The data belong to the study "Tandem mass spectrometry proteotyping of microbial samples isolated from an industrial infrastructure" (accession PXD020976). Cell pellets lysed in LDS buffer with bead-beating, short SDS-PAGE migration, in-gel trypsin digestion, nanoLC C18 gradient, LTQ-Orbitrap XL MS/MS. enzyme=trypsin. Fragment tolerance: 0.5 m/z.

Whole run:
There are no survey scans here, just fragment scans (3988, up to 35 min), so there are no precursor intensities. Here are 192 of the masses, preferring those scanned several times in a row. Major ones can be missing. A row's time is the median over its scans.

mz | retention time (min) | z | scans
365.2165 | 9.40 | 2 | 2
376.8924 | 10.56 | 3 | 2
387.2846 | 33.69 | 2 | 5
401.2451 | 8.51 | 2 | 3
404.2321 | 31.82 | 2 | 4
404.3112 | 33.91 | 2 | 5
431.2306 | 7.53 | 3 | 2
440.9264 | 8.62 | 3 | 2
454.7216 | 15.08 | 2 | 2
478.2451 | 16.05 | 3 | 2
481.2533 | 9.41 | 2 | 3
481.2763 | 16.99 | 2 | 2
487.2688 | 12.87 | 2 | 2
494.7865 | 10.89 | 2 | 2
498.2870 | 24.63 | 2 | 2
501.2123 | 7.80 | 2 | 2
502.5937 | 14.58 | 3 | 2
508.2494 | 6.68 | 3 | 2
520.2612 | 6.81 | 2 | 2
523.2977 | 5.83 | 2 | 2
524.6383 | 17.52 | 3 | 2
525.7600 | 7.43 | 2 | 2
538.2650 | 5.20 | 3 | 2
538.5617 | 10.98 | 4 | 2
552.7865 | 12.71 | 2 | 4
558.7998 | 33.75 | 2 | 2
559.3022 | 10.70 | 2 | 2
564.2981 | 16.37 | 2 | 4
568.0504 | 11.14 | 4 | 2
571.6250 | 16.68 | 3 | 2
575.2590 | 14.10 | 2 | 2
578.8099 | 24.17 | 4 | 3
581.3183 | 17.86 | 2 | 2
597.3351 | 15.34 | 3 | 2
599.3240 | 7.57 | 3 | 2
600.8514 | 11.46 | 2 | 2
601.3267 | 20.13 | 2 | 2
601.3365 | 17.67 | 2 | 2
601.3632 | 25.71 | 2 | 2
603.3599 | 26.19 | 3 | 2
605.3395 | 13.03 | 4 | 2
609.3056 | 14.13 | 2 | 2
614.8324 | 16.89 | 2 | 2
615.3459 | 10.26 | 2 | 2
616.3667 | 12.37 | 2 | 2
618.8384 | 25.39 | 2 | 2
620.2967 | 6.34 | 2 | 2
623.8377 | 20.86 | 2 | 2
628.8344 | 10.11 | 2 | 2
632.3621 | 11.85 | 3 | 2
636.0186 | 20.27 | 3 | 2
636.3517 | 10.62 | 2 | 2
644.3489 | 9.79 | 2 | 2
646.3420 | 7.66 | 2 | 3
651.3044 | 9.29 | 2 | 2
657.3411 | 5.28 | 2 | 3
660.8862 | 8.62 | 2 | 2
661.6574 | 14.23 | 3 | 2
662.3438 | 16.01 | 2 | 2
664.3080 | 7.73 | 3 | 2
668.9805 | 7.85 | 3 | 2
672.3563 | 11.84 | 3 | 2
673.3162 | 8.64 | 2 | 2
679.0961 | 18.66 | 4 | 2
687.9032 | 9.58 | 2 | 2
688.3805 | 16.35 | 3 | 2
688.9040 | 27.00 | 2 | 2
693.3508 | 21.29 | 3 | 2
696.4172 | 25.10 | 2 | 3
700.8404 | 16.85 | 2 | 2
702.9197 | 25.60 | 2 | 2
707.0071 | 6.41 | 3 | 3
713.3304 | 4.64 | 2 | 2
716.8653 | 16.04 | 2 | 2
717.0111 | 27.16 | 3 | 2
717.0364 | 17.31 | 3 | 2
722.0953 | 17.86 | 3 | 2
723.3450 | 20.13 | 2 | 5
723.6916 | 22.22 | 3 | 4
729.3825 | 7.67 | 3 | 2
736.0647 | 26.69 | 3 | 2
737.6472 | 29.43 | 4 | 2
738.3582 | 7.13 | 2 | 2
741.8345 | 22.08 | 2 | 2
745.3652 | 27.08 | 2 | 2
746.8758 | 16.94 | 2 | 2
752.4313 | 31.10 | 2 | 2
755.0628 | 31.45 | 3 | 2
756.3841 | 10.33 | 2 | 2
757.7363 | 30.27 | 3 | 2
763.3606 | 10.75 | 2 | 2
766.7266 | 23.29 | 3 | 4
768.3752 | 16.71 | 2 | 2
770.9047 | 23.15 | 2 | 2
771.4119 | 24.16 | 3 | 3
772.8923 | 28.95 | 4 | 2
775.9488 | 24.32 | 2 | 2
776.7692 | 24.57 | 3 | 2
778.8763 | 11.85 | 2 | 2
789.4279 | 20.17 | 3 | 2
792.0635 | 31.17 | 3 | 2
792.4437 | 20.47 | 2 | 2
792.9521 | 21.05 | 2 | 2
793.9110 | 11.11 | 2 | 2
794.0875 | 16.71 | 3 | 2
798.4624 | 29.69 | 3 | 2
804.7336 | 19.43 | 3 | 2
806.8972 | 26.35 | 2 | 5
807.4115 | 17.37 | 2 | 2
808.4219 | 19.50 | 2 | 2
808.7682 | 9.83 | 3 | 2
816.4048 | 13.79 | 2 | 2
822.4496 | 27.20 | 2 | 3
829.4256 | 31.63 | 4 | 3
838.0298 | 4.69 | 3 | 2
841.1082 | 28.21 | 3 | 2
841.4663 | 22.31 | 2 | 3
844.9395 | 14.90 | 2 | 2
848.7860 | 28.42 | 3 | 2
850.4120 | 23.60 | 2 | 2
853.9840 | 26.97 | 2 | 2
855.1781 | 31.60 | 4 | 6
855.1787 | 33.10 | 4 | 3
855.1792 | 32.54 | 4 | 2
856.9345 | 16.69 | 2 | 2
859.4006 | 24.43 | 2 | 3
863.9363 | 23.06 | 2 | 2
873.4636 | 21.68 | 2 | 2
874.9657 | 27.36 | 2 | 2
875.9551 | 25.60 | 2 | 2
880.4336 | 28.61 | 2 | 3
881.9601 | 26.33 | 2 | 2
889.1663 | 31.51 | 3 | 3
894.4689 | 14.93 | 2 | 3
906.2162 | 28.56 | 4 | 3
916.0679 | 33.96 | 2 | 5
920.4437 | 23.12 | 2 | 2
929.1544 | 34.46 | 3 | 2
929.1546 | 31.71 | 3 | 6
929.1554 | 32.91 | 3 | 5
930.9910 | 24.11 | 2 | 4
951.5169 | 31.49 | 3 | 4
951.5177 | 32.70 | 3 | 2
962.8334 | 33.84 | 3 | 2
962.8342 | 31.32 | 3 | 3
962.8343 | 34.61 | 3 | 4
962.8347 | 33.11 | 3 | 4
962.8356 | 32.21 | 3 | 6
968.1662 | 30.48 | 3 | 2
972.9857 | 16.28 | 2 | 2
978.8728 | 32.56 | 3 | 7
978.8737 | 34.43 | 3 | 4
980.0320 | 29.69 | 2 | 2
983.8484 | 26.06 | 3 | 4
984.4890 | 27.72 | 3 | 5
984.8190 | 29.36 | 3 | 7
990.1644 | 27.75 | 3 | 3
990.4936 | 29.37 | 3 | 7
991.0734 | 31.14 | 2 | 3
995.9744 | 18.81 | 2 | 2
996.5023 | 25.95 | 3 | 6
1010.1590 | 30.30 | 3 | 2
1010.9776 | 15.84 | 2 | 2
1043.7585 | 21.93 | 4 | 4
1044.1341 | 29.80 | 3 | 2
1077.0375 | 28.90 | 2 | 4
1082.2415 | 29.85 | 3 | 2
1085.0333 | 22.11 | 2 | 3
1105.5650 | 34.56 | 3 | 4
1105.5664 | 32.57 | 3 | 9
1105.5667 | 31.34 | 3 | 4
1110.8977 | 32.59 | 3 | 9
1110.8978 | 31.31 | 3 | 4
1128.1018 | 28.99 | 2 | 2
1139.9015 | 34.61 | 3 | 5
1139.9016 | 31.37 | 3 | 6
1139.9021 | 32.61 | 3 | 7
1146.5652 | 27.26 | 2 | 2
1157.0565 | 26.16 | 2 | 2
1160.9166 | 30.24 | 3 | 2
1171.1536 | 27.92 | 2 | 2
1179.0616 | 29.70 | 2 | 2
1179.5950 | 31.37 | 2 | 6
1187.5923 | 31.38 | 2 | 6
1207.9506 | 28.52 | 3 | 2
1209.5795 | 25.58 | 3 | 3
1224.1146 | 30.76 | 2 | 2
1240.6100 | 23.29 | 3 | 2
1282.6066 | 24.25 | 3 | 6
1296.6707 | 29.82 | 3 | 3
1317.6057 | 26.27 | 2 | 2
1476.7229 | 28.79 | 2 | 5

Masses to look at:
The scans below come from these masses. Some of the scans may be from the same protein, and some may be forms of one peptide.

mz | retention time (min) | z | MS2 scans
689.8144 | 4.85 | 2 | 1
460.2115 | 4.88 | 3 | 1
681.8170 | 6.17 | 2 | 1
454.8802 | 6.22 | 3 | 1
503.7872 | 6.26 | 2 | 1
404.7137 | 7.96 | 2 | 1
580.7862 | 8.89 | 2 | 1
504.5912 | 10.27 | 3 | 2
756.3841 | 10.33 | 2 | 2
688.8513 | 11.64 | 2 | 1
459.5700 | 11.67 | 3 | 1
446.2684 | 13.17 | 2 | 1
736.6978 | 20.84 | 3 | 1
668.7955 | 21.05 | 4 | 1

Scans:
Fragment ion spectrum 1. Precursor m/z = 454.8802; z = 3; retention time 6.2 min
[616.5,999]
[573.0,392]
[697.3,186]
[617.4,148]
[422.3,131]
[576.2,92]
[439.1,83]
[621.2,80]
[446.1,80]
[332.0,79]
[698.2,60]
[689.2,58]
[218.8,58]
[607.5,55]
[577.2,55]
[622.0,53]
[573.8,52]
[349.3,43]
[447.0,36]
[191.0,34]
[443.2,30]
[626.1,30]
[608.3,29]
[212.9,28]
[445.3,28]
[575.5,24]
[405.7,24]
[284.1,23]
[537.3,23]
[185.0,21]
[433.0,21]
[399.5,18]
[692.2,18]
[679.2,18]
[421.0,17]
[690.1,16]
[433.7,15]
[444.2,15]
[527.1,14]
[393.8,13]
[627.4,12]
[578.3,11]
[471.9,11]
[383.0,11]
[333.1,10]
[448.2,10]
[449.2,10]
Call: MSARPQDGVC[+57.0215]NK
Match probability: 99%
Fragment assignments:
mz,ion
537.3,y9++
573.0,y10++
616.5,y11++
446.1,b4
422.3,b8++
191.0,a2

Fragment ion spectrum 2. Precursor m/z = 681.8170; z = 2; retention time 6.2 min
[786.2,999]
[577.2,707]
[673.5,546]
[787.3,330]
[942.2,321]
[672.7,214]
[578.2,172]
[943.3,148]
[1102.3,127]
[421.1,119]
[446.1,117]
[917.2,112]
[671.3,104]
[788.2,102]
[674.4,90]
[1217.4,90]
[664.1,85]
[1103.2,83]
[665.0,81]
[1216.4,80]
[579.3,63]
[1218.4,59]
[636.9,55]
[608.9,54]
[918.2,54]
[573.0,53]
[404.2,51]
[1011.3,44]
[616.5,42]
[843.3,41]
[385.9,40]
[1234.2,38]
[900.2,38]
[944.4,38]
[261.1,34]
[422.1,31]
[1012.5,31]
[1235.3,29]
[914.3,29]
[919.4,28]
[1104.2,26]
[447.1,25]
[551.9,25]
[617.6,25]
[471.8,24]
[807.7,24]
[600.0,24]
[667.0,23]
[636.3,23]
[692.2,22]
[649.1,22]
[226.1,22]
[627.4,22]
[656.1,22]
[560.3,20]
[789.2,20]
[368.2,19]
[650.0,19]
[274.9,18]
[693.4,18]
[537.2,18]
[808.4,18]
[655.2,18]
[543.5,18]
Call: MSARPQDGVC[+57.0215]NK
Match probability: 99%
Fragment assignments:
mz,ion
261.1,y2
421.1,y3
577.2,y5
692.2,y6
917.2,y8
446.1,b4
671.3,b6
786.2,b7
843.3,b8
942.2,b9
1102.3,b10
1216.4,b11
900.2,y8-NH3
914.3,a9
672.7,precursor-H2O++
422.1,y3 isotope
447.1,b4 isotope
578.2,y5 isotope
787.3,b7 isotope
918.2,y8 isotope
943.3,b9 isotope
1103.2,b10 isotope

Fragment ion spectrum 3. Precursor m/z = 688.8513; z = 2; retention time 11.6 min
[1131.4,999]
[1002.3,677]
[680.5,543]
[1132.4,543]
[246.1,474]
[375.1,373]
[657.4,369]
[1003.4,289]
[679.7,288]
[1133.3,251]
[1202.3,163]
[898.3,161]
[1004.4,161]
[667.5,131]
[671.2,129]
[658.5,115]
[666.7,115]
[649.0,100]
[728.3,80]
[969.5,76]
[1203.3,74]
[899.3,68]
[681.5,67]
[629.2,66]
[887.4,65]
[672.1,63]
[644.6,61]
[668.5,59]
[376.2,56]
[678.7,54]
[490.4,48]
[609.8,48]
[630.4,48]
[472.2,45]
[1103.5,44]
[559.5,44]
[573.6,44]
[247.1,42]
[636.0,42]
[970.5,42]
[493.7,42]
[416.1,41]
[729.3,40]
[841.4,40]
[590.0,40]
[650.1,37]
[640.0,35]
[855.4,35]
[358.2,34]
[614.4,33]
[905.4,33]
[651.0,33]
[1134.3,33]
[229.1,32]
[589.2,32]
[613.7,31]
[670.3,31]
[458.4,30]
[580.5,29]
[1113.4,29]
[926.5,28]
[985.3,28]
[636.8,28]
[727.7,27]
Call: GTTMAGIVRDEAR
Match probability: 99%
Fragment assignments:
mz,ion
246.1,y2
375.1,y3
609.8,y11++
887.4,b9
1002.3,b10
1131.4,b11
1202.3,b12
472.2,y4-H2O
629.2,y5-NH3
728.3,y6-NH3
841.4,y7-NH3
898.3,y8-NH3
969.5,y9-NH3
985.3,b10-NH3
1113.4,b11-H2O
679.7,precursor-H2O++
376.2,y3 isotope
729.3,y6-NH3 isotope
899.3,y8-NH3 isotope
970.5,y9-NH3 isotope
1003.4,b10 isotope
1132.4,b11 isotope
1203.3,b12 isotope

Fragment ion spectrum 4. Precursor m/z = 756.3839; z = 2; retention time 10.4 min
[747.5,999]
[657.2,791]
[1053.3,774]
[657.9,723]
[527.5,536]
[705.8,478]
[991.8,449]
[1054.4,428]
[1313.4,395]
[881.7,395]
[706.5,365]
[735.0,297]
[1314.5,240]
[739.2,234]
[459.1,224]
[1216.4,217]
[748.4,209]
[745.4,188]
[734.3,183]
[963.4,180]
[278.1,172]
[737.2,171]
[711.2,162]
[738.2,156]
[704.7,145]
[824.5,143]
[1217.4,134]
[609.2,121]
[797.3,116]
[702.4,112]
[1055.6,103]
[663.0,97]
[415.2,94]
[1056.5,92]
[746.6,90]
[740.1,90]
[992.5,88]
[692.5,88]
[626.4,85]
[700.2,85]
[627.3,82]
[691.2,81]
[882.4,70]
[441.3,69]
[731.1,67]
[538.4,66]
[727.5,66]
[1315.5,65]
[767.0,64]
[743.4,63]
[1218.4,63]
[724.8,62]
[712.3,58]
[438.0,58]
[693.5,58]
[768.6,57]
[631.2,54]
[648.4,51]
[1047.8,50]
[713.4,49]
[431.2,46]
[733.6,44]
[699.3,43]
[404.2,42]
Call: TPPYPSTHNLGTAR
Match probability: 99%
Fragment assignments:
mz,ion
404.2,y4
631.2,y6
1053.3,y10
527.5,y10++
1216.4,y11
1313.4,y12
657.2,y12++
705.8,y13++
459.1,b4
278.1,b3-H2O
431.2,a4
747.5,precursor-H2O++
1054.4,y10 isotope
1217.4,y11 isotope
1314.5,y12 isotope

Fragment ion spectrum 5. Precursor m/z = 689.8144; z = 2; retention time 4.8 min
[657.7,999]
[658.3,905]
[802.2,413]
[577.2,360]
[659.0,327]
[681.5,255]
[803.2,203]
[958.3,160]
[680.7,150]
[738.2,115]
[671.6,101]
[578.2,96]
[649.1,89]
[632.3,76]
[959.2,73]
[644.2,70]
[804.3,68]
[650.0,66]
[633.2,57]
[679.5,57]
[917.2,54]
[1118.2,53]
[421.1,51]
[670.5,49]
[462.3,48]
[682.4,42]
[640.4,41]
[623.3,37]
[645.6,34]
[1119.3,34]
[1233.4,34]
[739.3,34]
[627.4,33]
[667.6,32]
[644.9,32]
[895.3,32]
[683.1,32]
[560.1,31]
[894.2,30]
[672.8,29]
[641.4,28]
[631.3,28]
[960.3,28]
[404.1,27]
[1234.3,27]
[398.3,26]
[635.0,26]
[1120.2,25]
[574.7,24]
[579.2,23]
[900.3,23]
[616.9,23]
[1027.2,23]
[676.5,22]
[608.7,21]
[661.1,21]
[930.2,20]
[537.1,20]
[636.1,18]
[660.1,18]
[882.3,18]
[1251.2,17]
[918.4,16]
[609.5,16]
Against scan 2, this peptide measures about 15.99 Da heavier. The peaks in common include that scan's y3, y5 and y8. Moved by the same mass: that scan's b7 to 802.2, b9 to 958.3.
Call: M[+15.9949]SARPQDGVC[+57.0215]NK
Match probability: 99%
Fragment assignments:
mz,ion
421.1,y3
577.2,y5
917.2,y8
802.2,b7
958.3,b9
404.1,y3-NH3
560.1,y5-NH3
900.3,y8-NH3
680.7,precursor-H2O++
578.2,y5 isotope
803.2,b7 isotope
918.4,y8 isotope
959.2,b9 isotope

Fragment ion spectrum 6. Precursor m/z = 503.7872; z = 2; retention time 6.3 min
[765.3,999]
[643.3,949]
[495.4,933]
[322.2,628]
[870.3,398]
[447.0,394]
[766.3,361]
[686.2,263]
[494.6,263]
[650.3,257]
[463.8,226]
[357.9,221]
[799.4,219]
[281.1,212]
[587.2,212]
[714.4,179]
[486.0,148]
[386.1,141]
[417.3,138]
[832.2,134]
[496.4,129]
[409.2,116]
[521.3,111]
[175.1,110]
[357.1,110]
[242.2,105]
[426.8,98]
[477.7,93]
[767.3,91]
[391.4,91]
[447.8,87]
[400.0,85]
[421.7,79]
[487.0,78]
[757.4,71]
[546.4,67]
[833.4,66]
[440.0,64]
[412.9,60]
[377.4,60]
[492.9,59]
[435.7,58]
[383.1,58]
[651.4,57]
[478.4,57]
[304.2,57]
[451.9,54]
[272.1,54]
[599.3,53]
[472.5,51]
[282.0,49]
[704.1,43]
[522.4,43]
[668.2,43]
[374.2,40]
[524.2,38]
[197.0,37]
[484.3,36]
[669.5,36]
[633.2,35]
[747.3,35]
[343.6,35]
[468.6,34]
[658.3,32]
Call: LKDEFAKR
Match probability: 99%
Fragment assignments:
mz,ion
175.1,y1
374.2,y3
521.3,y4
650.3,y5
765.3,y6
383.1,y6++
447.0,y7++
242.2,b2
357.1,b3
747.3,y6-H2O
686.2,b6-H2O
494.6,precursor-H2O++
522.4,y4 isotope
651.4,y5 isotope
766.3,y6 isotope

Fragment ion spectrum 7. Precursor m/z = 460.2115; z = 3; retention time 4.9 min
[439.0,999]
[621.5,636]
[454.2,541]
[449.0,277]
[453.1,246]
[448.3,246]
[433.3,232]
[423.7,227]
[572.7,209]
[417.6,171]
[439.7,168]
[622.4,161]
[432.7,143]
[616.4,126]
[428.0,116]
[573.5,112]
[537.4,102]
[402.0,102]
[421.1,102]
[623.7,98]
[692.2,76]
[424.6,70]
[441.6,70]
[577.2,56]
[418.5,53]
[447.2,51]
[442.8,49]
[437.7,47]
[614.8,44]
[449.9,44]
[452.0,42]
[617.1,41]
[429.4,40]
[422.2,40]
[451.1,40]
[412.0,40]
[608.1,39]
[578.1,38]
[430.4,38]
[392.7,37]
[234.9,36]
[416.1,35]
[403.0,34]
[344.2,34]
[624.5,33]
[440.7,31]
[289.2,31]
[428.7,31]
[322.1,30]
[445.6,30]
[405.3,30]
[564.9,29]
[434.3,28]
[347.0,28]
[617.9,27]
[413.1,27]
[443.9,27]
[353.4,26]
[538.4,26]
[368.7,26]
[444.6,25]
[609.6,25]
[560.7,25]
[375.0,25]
Relative to scan 2, the neutral mass is about 15.99 Da heavier. The peaks in common include scan 2's y3, y5 and y6.
Call: M[+15.9949]SARPQDGVC[+57.0215]NK
Match probability: 98%
Fragment assignments:
mz,ion
421.1,y3
577.2,y5
692.2,y6
537.4,y9++
572.7,y10++
616.4,y11++
234.9,b2
402.0,b7++ or y7-H2O++
454.2,precursor-H2O+++
422.2,y3 isotope

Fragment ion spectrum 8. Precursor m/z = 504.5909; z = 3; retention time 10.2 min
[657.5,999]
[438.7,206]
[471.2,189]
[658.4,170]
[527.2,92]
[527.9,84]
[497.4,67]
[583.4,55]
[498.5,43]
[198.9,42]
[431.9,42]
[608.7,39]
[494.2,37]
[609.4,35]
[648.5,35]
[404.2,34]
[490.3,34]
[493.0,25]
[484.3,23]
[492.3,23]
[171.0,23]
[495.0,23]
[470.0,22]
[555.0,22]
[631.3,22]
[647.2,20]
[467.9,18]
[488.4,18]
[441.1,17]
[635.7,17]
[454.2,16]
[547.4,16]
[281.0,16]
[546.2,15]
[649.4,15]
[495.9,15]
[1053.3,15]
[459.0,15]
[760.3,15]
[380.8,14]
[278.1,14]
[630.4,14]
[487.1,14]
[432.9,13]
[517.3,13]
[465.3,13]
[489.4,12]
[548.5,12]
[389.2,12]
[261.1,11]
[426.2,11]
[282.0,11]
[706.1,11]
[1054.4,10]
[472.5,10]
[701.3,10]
Same neutral mass as scan 4, at another charge and at about the same time. Recurring here: scan 4's y4, y6, y10++ and y12++.
Call: TPPYPSTHNLGTAR
Match probability: 99%
Fragment assignments:
mz,ion
404.2,y4
631.3,y6
527.2,y10++
608.7,y11++
657.5,y12++
438.7,y12+++
471.2,y13+++
198.9,b2
555.0,b10++
583.4,b11++
648.5,y12-H2O++
171.0,a2

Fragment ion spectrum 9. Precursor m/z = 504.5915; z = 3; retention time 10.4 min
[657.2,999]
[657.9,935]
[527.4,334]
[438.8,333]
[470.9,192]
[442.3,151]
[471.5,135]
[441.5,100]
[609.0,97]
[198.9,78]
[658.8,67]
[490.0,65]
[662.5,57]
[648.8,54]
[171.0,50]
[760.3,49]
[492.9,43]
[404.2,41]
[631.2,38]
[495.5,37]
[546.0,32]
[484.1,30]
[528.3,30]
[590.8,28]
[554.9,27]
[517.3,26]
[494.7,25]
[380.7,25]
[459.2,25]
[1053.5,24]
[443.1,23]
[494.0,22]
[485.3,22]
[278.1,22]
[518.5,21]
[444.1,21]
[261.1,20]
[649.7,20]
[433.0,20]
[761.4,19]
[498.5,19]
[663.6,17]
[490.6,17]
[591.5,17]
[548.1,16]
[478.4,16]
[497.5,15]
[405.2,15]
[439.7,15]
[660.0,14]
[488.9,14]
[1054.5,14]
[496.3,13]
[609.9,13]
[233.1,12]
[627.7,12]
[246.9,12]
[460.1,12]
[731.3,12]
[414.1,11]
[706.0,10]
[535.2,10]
The same neutral mass as scan 4, in a different charge state and at about the same time. The peaks in common include scan 4's b4, y4, y6, y10, y10++ and y12++.
Call: TPPYPSTHNLGTAR
Match probability: 99%
Fragment assignments:
mz,ion
404.2,y4
517.3,y5
631.2,y6
1053.5,y10
527.4,y10++
609.0,y11++
657.2,y12++
438.8,y12+++
470.9,y13+++
198.9,b2
459.2,b4
441.5,b8++
554.9,b10++
278.1,b3-H2O
171.0,a2
405.2,y4 isotope
1054.5,y10 isotope

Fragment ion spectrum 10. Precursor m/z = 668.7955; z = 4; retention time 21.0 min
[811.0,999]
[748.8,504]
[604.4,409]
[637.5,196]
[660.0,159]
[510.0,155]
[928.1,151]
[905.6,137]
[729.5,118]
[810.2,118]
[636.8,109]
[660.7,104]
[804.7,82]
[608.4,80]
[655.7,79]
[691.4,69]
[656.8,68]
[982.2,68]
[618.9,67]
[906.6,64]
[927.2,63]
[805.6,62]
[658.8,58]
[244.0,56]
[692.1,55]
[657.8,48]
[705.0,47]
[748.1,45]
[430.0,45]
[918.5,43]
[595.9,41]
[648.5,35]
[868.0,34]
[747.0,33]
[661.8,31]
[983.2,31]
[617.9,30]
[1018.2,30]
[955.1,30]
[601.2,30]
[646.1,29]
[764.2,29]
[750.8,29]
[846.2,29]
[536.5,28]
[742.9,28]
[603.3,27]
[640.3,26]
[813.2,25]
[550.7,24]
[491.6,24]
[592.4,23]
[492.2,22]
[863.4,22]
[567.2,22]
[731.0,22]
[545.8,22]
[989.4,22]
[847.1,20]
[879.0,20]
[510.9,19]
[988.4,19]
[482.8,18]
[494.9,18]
Call: DQWGNYVPNVHFDDHENDIAMR
Match probability: 90%
Fragment assignments:
mz,ion
905.6,y15++
604.4,y15+++
955.1,y16++
748.8,y19+++
430.0,b3
601.2,b5
764.2,b6
863.4,b7
729.5,b12++ or y18+++

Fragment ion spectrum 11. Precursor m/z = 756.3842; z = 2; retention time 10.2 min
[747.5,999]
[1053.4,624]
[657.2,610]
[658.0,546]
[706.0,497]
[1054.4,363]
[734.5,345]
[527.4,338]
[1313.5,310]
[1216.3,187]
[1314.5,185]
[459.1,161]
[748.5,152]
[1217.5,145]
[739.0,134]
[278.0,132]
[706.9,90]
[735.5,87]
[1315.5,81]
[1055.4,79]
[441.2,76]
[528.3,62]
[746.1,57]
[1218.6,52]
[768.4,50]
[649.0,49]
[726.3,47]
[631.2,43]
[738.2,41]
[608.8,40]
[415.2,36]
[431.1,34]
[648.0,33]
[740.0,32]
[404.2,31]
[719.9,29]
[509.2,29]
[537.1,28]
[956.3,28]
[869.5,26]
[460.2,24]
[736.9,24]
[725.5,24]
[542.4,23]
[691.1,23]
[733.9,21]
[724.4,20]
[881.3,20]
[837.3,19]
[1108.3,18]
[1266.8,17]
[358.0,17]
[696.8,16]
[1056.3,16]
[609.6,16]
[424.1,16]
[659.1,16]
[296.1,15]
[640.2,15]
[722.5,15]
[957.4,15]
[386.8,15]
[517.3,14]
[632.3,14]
Same precursor as scan 4 and at about the same time. Shared peaks include that scan's y4, y6, y10, y10++, y11, y12, y12++ and y13++.
Call: TPPYPSTHNLGTAR
Match probability: 99%
Fragment assignments:
mz,ion
404.2,y4
631.2,y6
768.4,y7
869.5,y8
956.3,y9
1053.4,y10
527.4,y10++
1216.3,y11
608.8,y11++
1313.5,y12
657.2,y12++
706.0,y13++
459.1,b4
881.3,b8
278.0,b3-H2O
441.2,b4-H2O
726.3,b7-H2O
431.1,a4
747.5,precursor-H2O++
460.2,b4 isotope
632.3,y6 isotope
957.4,y9 isotope
1054.4,y10 isotope
1217.5,y11 isotope
1314.5,y12 isotope

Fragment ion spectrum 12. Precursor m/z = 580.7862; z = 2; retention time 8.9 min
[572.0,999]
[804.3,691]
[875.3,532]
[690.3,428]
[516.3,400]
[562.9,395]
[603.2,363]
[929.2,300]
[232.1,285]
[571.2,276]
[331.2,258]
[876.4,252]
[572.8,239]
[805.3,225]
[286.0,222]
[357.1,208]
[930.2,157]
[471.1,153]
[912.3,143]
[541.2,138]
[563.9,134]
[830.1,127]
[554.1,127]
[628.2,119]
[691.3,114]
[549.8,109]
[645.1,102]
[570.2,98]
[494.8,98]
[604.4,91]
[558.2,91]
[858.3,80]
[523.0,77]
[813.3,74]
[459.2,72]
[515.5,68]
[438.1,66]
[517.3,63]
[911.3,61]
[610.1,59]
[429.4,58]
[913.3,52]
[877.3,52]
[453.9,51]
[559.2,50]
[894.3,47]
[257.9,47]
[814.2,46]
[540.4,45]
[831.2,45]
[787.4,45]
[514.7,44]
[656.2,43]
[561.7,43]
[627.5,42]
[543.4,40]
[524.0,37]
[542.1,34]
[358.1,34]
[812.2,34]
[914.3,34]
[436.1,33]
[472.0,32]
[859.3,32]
Call: DGLANSSGQVGR
Match probability: 99%
Fragment assignments:
mz,ion
232.1,y2
331.2,y3
459.2,y4
516.3,y5
603.2,y6
690.3,y7
804.3,y8
875.3,y9
438.1,y9++
494.8,y10++
286.0,b3
357.1,b4
471.1,b5
558.2,b6
645.1,b7
787.4,y8-NH3
858.3,y9-NH3
541.2,b6-NH3
628.2,b7-NH3
812.2,b9-H2O
813.3,b9-NH3
911.3,b10-H2O
912.3,b10-NH3
572.0,precursor-H2O++
358.1,b4 isotope
472.0,b5 isotope
517.3,y5 isotope
542.1,b6-NH3 isotope
604.4,y6 isotope
691.3,y7 isotope
805.3,y8 isotope
814.2,b9-NH3 isotope
859.3,y9-NH3 isotope
876.4,y9 isotope
913.3,b10-NH3 isotope

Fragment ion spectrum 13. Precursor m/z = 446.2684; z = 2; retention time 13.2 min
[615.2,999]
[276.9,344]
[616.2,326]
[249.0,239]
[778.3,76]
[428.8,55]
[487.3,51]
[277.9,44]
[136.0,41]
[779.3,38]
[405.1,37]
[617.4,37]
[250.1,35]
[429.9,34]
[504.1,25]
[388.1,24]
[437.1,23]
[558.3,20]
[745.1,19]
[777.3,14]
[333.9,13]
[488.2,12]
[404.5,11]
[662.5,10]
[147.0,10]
Call: IYGAVGAIK
Match probability: 99%
Fragment assignments:
mz,ion
147.0,y1
388.1,y4
487.3,y5
558.3,y6
615.2,y7
778.3,y8
276.9,b2
405.1,b4
504.1,b5
249.0,a2
437.1,precursor-H2O++
136.0,Imm-Y
488.2,y5 isotope
616.2,y7 isotope
779.3,y8 isotope

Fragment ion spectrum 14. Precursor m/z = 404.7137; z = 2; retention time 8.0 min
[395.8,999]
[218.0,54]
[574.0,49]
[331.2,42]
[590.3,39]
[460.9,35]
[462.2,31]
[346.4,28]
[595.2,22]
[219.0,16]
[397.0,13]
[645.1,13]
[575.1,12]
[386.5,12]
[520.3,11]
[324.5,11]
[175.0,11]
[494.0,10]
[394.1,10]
Call: QADYIAK
Match probability: 60%
Fragment assignments:
mz,ion
218.0,y2
331.2,y3
460.9,b4-NH3
574.0,b5-NH3
395.8,precursor-H2O++
575.1,b5-NH3 isotope

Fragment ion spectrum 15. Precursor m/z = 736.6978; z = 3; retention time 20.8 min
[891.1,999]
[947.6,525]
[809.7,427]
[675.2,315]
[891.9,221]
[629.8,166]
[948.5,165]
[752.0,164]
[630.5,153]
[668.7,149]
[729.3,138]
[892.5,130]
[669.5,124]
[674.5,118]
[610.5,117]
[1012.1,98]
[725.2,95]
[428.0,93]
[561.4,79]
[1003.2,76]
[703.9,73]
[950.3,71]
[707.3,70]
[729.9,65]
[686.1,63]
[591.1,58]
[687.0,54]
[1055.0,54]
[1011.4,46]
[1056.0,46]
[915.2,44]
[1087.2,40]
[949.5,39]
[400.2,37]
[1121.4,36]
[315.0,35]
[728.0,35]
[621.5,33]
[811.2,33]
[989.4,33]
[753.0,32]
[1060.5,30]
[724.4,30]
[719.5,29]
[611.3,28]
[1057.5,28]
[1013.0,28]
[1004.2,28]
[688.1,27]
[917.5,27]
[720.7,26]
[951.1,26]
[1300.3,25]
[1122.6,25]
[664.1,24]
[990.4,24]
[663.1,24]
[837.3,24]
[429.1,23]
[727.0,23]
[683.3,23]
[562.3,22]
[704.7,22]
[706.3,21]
Call: VSQLYDMIHPNASETFTVR
Match probability: 99%
Fragment assignments:
mz,ion
1121.4,y10
629.8,y11++
686.1,y12++
809.7,y14++
891.1,y15++
947.6,y16++
1011.4,y17++
674.5,y17+++
1055.0,y18++
315.0,b3
428.0,b4
591.1,b5
706.3,b6
837.3,b7
950.3,b8
729.3,b13++
917.5,b16++
668.7,y17-H2O+++
752.0,y13++ or y6
429.1,b4 isotope
951.1,b8 isotope
1122.6,y10 isotope

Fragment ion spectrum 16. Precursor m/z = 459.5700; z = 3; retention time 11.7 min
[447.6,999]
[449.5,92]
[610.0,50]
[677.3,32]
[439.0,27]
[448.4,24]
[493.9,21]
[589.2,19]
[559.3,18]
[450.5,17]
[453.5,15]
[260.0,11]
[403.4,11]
Call: GTTMAGIVRDEAR
Match probability: 90%
Fragment assignments:
mz,ion
493.9,y9++
610.0,y11++
449.5,y8-H2O++

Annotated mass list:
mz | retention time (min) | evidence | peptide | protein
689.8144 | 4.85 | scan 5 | M[+15.9949]SARPQDGVC[+57.0215]NK | mpdB
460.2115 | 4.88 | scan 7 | M[+15.9949]SARPQDGVC[+57.0215]NK | mpdB
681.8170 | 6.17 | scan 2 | MSARPQDGVC[+57.0215]NK | mpdB
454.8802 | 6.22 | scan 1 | MSARPQDGVC[+57.0215]NK | mpdB
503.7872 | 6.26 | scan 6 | LKDEFAKR | Peroxiredoxin (A0A1C0XKE4)
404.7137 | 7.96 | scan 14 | QADYIAK (uncertain) | mpdB, if the peptide is right
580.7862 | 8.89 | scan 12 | DGLANSSGQVGR | mpdB
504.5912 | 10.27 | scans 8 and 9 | TPPYPSTHNLGTAR | mpdB
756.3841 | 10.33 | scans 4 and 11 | TPPYPSTHNLGTAR | mpdB
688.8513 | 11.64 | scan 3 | GTTMAGIVRDEAR | mpdB
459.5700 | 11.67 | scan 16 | GTTMAGIVRDEAR | mpdB
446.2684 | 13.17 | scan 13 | IYGAVGAIK | mpdB
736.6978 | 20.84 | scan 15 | VSQLYDMIHPNASETFTVR | Peroxiredoxin (A0A1C0XKE4)
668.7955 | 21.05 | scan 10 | DQWGNYVPNVHFDDHENDIAMR | mpdB

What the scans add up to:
- Scans 1, 2, 3, 4, 5, 7, 8, 9, 10, 11, 12, 13 and 16: 6 peptides of 2-methyl-1,2-propanediol dehydrogenase (mpdB, A0A2P4RMC6, Ralstonia pickettii). These scans cover residues 287-298, 321-333, 404-425, 435-443 and 447-472 of its 522 residues. Scan 14 may belong here too.
- Scans 6 and 15: 2 peptides of Peroxiredoxin (C0Q88_06095, A0A1C0XKE4, Ralstonia pickettii). These scans cover residues 55-62 and 104-122 of its 212 residues.